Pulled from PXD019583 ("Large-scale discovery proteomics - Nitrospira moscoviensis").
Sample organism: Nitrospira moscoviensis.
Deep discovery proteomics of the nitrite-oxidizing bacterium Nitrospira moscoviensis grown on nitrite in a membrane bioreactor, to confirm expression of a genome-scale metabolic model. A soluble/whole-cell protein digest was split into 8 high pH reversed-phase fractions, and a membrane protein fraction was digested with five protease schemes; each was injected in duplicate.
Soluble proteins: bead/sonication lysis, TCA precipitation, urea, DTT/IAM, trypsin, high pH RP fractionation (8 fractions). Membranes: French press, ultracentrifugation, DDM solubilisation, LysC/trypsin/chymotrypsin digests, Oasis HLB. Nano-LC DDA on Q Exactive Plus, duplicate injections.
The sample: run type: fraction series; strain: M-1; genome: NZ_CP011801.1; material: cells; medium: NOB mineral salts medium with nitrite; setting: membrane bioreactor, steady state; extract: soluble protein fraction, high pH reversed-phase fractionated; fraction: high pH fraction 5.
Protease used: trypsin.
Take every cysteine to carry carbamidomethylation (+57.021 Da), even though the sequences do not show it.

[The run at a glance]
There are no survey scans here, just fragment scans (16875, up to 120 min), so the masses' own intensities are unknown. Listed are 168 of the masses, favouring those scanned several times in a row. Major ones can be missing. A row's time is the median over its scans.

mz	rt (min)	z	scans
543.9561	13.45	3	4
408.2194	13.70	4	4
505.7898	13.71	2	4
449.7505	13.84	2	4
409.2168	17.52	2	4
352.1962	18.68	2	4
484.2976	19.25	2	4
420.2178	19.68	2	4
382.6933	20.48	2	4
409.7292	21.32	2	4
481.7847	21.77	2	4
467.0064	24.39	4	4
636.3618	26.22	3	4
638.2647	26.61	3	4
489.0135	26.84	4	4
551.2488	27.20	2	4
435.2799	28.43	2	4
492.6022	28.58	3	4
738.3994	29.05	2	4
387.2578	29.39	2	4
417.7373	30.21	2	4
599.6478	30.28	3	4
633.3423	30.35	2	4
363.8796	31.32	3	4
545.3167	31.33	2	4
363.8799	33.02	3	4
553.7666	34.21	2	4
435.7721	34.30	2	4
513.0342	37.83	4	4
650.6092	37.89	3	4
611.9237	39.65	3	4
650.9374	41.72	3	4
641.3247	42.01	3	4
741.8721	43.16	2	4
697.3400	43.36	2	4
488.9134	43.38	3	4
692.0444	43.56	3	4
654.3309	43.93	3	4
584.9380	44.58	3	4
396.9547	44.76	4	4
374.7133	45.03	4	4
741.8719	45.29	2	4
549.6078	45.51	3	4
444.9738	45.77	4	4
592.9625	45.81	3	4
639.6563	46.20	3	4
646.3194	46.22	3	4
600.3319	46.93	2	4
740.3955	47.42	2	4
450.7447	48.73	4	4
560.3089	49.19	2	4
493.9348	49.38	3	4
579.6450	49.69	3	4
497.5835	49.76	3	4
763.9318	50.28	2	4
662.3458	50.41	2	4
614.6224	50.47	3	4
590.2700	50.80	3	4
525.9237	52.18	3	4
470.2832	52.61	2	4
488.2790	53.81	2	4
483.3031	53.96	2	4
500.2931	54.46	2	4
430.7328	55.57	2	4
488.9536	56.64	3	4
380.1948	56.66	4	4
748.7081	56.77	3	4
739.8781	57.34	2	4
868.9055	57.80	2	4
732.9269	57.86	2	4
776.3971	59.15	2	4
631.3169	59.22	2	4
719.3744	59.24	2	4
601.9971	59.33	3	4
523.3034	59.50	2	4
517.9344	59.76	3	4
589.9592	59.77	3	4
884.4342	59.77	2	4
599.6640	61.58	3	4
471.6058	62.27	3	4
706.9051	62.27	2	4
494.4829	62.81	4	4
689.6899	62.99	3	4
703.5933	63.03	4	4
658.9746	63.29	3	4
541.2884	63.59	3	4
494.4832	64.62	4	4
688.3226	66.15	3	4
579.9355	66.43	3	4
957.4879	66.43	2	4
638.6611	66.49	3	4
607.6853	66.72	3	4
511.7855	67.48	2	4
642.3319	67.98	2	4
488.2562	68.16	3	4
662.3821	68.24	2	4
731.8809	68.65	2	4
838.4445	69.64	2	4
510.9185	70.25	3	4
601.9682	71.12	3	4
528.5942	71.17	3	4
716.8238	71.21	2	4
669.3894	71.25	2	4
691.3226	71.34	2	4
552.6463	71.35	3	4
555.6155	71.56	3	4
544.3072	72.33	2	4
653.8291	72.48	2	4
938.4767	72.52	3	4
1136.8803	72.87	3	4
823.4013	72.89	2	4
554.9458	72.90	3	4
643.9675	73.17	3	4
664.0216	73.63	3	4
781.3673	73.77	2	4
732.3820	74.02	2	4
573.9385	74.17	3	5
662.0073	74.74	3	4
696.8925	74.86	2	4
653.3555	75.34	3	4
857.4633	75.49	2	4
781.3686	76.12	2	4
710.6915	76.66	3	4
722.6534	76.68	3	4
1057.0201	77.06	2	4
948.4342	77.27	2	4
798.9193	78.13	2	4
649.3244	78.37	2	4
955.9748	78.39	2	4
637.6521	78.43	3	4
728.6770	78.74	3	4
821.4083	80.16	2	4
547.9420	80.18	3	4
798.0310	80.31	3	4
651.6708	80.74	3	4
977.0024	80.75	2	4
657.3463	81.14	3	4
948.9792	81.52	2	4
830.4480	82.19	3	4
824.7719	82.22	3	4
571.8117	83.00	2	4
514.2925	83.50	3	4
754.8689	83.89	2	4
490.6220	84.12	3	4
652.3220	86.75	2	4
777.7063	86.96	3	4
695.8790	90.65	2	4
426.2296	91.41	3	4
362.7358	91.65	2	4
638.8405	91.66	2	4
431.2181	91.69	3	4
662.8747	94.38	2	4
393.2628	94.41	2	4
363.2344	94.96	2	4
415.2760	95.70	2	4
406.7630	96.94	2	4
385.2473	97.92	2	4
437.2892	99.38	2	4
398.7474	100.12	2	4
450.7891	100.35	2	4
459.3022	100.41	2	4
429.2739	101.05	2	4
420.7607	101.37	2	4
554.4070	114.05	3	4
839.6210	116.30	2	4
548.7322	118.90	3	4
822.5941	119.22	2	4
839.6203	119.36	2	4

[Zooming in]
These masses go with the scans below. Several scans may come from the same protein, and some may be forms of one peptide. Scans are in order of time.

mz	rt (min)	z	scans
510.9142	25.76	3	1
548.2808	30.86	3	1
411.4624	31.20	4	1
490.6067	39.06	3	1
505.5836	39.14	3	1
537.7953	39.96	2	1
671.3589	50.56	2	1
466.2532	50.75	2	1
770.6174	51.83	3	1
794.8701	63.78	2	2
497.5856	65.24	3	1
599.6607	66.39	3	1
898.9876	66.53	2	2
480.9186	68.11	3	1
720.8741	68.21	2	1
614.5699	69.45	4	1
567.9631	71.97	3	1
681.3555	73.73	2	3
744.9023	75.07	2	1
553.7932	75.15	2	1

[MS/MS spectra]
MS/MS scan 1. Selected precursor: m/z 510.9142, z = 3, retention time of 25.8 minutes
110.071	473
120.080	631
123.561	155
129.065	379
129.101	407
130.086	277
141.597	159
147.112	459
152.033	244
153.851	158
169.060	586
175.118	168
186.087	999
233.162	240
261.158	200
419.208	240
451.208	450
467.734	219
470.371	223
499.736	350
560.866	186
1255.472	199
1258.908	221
Likeliest peptide: GQFLSPHEM[Oxidation]GNAVK
How sure: high
Peak labels:
186.087	b2
120.080	immonium F
169.060	b2-17
110.071	immonium H
147.112	y1
451.208	y8^2+
129.101	y1-18
499.736	y9^2+
130.086	y1-17
261.158	internal FL

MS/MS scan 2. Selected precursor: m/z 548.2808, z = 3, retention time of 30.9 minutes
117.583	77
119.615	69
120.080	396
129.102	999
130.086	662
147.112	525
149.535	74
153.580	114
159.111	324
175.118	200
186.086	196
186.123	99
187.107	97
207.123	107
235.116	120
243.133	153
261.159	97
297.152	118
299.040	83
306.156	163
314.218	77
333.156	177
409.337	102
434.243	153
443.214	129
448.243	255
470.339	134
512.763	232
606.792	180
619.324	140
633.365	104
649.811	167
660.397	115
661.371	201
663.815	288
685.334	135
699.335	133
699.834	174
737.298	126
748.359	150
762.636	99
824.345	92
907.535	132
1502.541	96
Likeliest peptide: KGQFLSPHEMGNAVK
How sure: very high
Peak labels:
129.102	y1-18
130.086	y1-17
147.112	y1
120.080	immonium F
159.111	y3^2+
663.815	b12^2+
448.243	b8^2+
512.763	b9^2+
661.371	b6
186.086	internal GQ
606.792	b11^2+
333.156	internal GQF
699.834	b13^2+ iso1
748.359	y7
619.324	y6
699.335	b13^2+
443.214	y8^2+
235.116	internal PH
297.152	b3-17
207.123	internal PH-28
186.123	b2
261.159	internal FL

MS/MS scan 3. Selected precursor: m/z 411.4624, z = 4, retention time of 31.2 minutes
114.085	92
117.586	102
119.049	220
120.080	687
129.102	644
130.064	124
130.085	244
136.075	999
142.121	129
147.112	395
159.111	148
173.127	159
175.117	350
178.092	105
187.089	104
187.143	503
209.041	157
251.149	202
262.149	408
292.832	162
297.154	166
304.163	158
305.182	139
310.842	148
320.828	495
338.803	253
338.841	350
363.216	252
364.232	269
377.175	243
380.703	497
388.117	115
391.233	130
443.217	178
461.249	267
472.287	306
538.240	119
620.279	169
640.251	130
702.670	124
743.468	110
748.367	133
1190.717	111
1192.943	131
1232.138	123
The same neutral mass as scan 2, at another charge and at about the same time. Recurring here: scan 2's y1, y3^2+, y7 and y8^2+.
Likeliest peptide: KGQFLSPHEMGNAVK
How sure: high
Peak labels:
120.080	immonium F
129.102	y1-18
147.112	y1
461.249	b4
130.085	y1-17
443.217	y8^2+
297.154	b3-17
159.111	y3^2+
748.367	y7

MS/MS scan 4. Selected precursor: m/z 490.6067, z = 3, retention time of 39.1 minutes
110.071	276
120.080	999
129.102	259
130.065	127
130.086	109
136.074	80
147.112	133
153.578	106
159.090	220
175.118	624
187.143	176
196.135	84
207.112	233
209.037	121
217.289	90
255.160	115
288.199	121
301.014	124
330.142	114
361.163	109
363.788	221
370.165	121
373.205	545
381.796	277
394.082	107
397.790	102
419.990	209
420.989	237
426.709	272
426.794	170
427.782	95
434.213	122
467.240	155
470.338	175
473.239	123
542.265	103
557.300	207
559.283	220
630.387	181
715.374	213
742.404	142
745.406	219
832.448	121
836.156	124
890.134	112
Likeliest peptide: KVSGGQVVGVWPEK
How sure: high
Peak labels:
373.205	y3
129.102	y1-18
159.090	immonium W
559.283	y4
715.374	y6
557.300	b6
147.112	y1
130.065	y2-17^2+
130.086	y1-17

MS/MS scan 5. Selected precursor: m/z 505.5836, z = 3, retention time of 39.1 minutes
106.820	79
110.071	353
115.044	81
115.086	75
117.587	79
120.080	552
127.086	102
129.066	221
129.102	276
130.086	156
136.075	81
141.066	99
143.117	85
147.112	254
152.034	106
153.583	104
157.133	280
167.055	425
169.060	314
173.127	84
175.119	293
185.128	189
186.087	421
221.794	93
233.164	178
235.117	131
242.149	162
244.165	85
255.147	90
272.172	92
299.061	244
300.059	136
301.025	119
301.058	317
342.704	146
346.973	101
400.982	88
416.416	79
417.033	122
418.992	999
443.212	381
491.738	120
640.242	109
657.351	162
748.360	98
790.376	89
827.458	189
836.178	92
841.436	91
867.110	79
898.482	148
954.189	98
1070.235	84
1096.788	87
Relative to scan 1, the neutral mass is about 15.99 Da lighter. The peaks in common include that scan's b2 and y1. Shifted by that mass, divided by the ion's charge: scan 1's y8^2+ to 443.212, y9^2+ to 491.738.
Likeliest peptide: GQFLSPHEMGNAVK
How sure: high
Peak labels:
120.080	immonium F
186.087	b2
443.212	y8^2+
110.071	immonium H
169.060	b2-17
129.102	y1-18
147.112	y1
130.086	y1-17
491.738	y9^2+
748.360	y7

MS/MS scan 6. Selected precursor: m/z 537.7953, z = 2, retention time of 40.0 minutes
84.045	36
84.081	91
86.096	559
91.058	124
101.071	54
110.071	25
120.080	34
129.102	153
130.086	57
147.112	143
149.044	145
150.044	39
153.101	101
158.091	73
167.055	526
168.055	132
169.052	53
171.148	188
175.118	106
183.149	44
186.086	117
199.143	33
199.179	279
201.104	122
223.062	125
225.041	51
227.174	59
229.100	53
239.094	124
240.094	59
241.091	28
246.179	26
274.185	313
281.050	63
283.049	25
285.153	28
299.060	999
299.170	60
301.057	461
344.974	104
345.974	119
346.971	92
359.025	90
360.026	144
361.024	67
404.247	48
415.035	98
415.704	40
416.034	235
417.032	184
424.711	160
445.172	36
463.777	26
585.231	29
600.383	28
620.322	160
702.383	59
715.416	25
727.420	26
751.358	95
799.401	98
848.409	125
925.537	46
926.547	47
Likeliest peptide: LIPMTDASVK
How sure: very high
Peak labels:
86.096	immonium L/I
199.179	a2
424.711	y8^2+
620.322	y6
129.102	y1-18
147.112	y1
848.409	y8
751.358	y7
84.081	immonium K-17
227.174	b2
130.086	y1-17
404.247	y4
415.704	y8-18^2+
445.172	internal PMTD
246.179	y2

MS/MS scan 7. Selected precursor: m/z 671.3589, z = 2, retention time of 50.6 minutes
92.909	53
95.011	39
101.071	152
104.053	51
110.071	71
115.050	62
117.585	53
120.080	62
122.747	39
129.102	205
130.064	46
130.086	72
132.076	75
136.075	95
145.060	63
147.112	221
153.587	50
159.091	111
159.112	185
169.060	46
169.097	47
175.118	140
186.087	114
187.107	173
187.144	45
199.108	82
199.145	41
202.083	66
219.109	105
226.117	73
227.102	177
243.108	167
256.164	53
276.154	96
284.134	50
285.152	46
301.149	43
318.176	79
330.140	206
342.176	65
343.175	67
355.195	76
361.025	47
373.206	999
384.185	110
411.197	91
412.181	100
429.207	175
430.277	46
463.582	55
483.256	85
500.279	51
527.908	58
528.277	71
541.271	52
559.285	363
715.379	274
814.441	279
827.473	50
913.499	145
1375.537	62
Relative to scan 4, the neutral mass is about 128.10 Da lighter. The peaks in common include scan 4's y1, y3, y4 and y6. Moved by the same mass: scan 4's b6 to 429.207 (b5 here).
Likeliest peptide: VSGGQVVGVWPEK
How sure: very high
Peak labels:
373.206	y3
559.285	y4
814.441	y7
715.379	y6
147.112	y1
330.140	internal SGGQ
129.102	y1-18
159.112	a2
227.102	internal PE
429.207	b5
187.107	b2
243.108	internal GGQ
101.071	immonium Q
186.087	internal GQ
159.091	immonium W
412.181	b5-17
276.154	y2
411.197	b5-18
199.108	internal PE-28
355.195	y3-18
226.117	b3-18
130.086	y1-17
528.277	b6
343.175	internal GVW
202.083	internal SGG
342.176	internal GGQV
145.060	internal SG
115.050	internal GG
256.164	internal VVG
541.271	y4-18
500.279	a6
169.097	b2-18
285.152	internal GQV
301.149	b4
199.145	internal VV

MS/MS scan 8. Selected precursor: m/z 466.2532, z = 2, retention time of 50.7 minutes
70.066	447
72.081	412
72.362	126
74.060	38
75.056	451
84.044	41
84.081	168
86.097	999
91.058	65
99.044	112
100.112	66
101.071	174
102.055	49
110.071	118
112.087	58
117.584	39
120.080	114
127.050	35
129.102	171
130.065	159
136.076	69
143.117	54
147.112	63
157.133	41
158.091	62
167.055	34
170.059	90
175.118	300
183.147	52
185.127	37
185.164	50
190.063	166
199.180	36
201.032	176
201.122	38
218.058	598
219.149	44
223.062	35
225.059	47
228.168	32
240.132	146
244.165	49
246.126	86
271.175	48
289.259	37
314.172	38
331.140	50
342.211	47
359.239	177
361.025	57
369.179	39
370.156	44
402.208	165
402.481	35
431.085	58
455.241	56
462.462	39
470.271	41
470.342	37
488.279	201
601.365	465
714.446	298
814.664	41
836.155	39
Likeliest peptide: GCILEALR
How sure: very high
Peak labels:
86.097	immonium L/I
218.058	b2
601.365	y5
175.118	y1
714.446	y6
488.279	y4
359.239	y3
190.063	a2
158.091	y1-17
112.087	immonium R-17
331.140	b3
102.055	immonium E
271.175	y2-17
342.211	y3-17
157.133	internal AL-28
84.044	immonium E-18
470.271	y4-18
314.172	internal LEA
185.127	internal AL

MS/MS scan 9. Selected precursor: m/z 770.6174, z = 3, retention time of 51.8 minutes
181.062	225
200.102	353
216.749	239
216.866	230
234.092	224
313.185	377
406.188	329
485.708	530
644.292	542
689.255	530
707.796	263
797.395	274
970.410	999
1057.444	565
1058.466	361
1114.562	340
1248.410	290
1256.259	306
Likeliest peptide: none found

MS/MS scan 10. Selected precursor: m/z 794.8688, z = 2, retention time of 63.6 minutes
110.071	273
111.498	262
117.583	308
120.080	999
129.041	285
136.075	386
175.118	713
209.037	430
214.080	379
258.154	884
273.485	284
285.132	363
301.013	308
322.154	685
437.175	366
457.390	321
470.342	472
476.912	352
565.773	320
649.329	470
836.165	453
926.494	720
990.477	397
Likeliest peptide: GSSFGYNNLIVDM[Oxidation]R
How sure: high
Peak labels:
120.080	immonium F
258.154	y2-64
175.118	y1
322.154	y2
649.329	y5
136.075	immonium Y
214.080	b3-18
437.175	y3

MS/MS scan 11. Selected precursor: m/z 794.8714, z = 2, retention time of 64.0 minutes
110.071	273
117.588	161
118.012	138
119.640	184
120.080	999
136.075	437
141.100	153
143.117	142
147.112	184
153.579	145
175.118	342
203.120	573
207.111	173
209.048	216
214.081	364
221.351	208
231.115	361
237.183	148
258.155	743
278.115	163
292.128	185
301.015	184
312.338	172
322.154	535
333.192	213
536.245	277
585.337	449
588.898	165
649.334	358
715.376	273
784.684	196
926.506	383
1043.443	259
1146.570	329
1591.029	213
Same precursor as scan 10 and at about the same time. The peaks in common include scan 10's y1, y2 and y5.
Likeliest peptide: GSSFGYNNLIVDM[Oxidation]R
How sure: high
Peak labels:
120.080	immonium F
258.155	y2-64
322.154	y2
585.337	y5-64
136.075	immonium Y
926.506	y8-64
214.081	b3-18
649.334	y5
175.118	y1
536.245	y4
292.128	internal SFG

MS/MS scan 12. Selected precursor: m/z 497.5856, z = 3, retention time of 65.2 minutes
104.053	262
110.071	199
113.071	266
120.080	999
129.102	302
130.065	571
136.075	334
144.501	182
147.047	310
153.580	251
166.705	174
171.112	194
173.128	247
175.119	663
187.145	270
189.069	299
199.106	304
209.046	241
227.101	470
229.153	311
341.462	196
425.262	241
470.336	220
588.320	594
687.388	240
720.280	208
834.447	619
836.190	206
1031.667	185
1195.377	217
Likeliest peptide: LGMEPEFVYLHR
How sure: very high
Peak labels:
120.080	immonium F
175.119	y1
834.447	y6
588.320	y4
227.101	internal EP
136.075	immonium Y
199.106	internal EP-28
189.069	internal GM
104.053	immonium M
425.262	y3
687.388	y5
110.071	immonium H
171.112	b2

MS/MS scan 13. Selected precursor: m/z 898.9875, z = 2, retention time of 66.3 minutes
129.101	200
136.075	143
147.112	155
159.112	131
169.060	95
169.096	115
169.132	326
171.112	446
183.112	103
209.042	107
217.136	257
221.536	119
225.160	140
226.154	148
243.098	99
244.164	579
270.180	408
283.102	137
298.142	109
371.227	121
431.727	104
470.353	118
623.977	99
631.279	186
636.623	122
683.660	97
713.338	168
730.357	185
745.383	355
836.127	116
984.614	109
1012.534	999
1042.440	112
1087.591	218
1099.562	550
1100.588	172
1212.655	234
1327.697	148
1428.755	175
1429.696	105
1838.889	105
Likeliest peptide: VAVVTDLSPAVPSVEASR
How sure: high
Peak labels:
1012.534	y10
1099.562	y11
171.112	b2
270.180	b3
745.383	y7
1212.655	y12
1428.755	y14
1327.697	y13
371.227	internal AVVT

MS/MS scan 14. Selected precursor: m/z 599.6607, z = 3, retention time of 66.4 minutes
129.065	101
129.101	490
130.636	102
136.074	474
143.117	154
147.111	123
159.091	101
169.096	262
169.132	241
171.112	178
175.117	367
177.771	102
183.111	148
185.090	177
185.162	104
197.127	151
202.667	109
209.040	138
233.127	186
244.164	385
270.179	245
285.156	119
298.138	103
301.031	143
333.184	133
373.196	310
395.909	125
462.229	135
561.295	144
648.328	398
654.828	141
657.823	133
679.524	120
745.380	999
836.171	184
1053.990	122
The same neutral mass as scan 13, at another charge and at about the same time. Shared peaks include that scan's b2, b3 and y7.
Likeliest peptide: VAVVTDLSPAVPSVEASR
How sure: high
Peak labels:
745.380	y7
648.328	y6
175.117	y1
373.196	y7^2+
169.096	internal PA
270.179	b3
169.132	internal VP-28
171.112	b2
185.090	internal SP
143.117	a2
197.127	internal VP
561.295	y5
462.229	y4
333.184	y3

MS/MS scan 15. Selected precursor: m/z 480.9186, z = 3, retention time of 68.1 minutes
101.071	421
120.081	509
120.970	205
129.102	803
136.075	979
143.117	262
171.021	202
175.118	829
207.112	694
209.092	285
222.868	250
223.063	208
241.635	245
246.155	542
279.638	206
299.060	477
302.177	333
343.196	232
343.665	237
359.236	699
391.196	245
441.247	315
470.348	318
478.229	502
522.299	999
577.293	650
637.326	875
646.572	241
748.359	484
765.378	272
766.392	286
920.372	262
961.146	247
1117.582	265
Likeliest peptide: SFKDVVQDYIAR
How sure: very high
Peak labels:
522.299	y4
136.075	immonium Y
637.326	y5
175.118	y1
359.236	y3
207.112	a2
577.293	b5
246.155	y2
120.081	immonium F
478.229	b4
748.359	y6-17
101.071	immonium Q
765.378	y6
391.196	internal FKD
343.196	internal KDV

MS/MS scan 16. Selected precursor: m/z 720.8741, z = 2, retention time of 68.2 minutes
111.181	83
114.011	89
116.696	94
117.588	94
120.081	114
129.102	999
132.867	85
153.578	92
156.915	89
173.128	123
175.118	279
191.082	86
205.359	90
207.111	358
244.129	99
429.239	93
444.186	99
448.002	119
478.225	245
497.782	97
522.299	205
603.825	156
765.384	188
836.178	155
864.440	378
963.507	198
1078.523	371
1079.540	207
Same neutral mass as scan 15, at another charge and at about the same time. Shared peaks include scan 15's b4, y1, y4 and y6.
Likeliest peptide: SFKDVVQDYIAR
How sure: very high
Peak labels:
864.440	y7
1078.523	y9
207.111	a2
175.118	y1
478.225	b4
522.299	y4
963.507	y8
765.384	y6
603.825	y10^2+
120.081	immonium F
244.129	internal KD

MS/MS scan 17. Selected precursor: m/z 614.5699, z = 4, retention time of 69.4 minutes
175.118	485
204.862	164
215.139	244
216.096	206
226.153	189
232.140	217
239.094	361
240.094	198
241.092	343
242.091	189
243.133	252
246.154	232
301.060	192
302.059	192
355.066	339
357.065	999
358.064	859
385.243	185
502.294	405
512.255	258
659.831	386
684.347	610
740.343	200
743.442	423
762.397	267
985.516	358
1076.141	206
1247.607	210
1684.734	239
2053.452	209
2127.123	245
Likeliest peptide: AALGGTVASPALQADIEQHLHEAR
How sure: high
Peak labels:
175.118	y1
659.831	y11^2+
762.397	y6
512.255	y4
246.154	y2
1247.607	y10

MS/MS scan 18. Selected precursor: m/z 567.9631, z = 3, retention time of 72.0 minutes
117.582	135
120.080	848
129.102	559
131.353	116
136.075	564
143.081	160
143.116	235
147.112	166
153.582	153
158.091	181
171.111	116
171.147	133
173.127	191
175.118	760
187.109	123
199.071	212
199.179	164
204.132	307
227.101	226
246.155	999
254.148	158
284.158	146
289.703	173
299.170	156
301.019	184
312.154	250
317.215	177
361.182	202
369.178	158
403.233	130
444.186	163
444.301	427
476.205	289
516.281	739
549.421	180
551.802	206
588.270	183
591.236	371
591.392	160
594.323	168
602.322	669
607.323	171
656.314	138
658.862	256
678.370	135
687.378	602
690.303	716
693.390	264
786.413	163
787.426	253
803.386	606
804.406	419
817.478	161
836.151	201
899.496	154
Likeliest peptide: MKDLANILLVDDDAR
How sure: very high
Peak labels:
246.155	y2
175.118	y1
690.303	y6
803.386	y7
591.236	y5
476.205	y4
361.182	y3
158.091	y1-17
786.413	b7
299.170	internal LAN
899.496	b8

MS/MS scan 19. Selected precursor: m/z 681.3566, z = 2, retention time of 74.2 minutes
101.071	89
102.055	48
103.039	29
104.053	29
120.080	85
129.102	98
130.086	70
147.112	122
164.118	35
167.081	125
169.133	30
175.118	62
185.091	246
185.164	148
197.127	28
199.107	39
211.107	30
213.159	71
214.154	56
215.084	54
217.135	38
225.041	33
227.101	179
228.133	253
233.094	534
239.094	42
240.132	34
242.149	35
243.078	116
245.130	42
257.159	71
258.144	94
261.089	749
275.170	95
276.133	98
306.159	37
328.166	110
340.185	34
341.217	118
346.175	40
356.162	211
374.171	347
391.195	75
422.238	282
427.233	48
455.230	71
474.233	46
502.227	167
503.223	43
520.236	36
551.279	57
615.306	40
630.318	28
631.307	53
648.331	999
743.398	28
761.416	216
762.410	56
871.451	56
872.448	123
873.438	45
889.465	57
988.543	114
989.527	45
Likeliest peptide: EMIVQIPEFQK
How sure: very high
Peak labels:
648.331	y5
261.089	b2
233.094	a2
374.171	b3
422.238	y3
228.133	internal VQ
761.416	y6
356.162	b3-18
227.101	internal PE
502.227	internal PEFQ
185.164	internal IV-28
872.448	y7-17
147.112	y1
341.217	internal IVQ
243.078	b2-18
988.543	y8
276.133	internal FQ
129.102	y1-18
275.170	y2
258.144	y2-17
101.071	immonium Q
120.080	immonium F
257.159	y2-18
455.230	b4-18
213.159	internal IV
130.086	y1-17
889.465	y7
551.279	y4
214.154	internal QI-28
631.307	y5-17
102.055	a1
245.130	internal MI
346.175	a3
199.107	internal PE-28
217.135	internal MI-28
242.149	internal QI
340.185	internal IPE
104.053	immonium M
743.398	y6-18
630.318	y5-18

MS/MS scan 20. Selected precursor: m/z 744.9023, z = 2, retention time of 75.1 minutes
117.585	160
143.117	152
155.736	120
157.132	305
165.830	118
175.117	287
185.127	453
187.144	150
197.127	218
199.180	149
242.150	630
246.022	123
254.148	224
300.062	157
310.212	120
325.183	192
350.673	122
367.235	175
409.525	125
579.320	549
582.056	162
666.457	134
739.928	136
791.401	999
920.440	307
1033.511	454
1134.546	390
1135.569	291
Likeliest peptide: ALGLTLEPDIQYR
How sure: very high
Peak labels:
791.401	y6
242.150	b3
579.320	y4
185.127	b2
920.440	y7
157.132	a2
175.117	y1

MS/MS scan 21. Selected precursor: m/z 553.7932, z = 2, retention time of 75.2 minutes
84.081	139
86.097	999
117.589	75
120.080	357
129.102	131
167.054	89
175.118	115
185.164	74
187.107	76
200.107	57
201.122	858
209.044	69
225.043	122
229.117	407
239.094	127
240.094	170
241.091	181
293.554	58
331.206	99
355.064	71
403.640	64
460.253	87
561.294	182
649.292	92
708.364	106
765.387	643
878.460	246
Likeliest peptide: DLLGFTEVGR
How sure: very high
Peak labels:
86.097	immonium L/I
201.122	a2
765.387	y7
229.117	b2
120.080	immonium F
878.460	y8
561.294	y5
175.118	y1
708.364	y6
331.206	y3
460.253	y4

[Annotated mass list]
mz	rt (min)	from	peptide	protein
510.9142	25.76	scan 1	GQFLSPHEM[Oxidation]GNAVK	kdsA
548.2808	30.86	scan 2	KGQFLSPHEMGNAVK	kdsA
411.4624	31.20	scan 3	KGQFLSPHEMGNAVK	kdsA
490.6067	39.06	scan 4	KVSGGQVVGVWPEK	aroB
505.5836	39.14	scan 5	GQFLSPHEMGNAVK	kdsA
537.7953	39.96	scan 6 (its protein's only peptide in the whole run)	LIPMTDASVK	lipopolysaccharide heptosyltransferase II (A0A0K2GG35) (rests on one peptide)
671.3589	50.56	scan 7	VSGGQVVGVWPEK	aroB
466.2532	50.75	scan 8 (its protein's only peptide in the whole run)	GCILEALR	Putative beta-phosphoglucomutase (A0A0K2GA83) (rests on one peptide)
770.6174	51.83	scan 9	unknown	-
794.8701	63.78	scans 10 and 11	GSSFGYNNLIVDM[Oxidation]R	kdsA
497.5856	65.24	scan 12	LGMEPEFVYLHR	Uncharacterized protein (A0A0K2GEQ7)
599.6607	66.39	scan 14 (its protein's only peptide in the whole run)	VAVVTDLSPAVPSVEASR	histidine kinase (A0A0K2GFP7) (rests on one peptide)
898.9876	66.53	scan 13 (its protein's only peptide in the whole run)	VAVVTDLSPAVPSVEASR	histidine kinase (A0A0K2GFP7) (rests on one peptide)
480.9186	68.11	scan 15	SFKDVVQDYIAR	Uncharacterized protein (A0A0K2GEQ7)
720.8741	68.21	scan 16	SFKDVVQDYIAR	Uncharacterized protein (A0A0K2GEQ7)
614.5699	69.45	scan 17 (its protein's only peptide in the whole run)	AALGGTVASPALQADIEQHLHEAR	Small metal-binding protein (A0A0K2G6L8) (rests on one peptide)
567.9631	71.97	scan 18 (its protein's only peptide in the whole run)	MKDLANILLVDDDAR	histidine kinase (A0A0K2GDT8) (rests on one peptide)
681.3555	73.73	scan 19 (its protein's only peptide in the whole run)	EMIVQIPEFQK	Putative Peptidyl-prolyl cis-trans isomerase D (A0A0K2G8J9) (rests on one peptide)
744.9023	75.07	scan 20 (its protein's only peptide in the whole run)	ALGLTLEPDIQYR	DUF928 domain-containing protein (A0A0K2GEA5) (rests on one peptide)
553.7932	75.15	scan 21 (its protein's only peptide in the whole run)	DLLGFTEVGR	Putative Glyoxalase (A0A0K2G6A3) (rests on one peptide)

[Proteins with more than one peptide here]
- Scans 1, 2, 3, 5, 10 and 11: 3 peptides of 2-dehydro-3-deoxyphosphooctonate aldolase (kdsA, A0A0K2GGE4). These scans cover residues 138-152 and 168-181 of its 275 residues.
- Scans 4 and 7: 2 peptides of 3-dehydroquinate synthase (aroB, A0A0K2G9M9). These scans cover residues 327-340 of its 376 residues.
- Scans 12, 15 and 16: 2 peptides of Uncharacterized protein (NITMOv2_2944, A0A0K2GEQ7). These scans cover residues 23-34 and 134-145 of its 209 residues.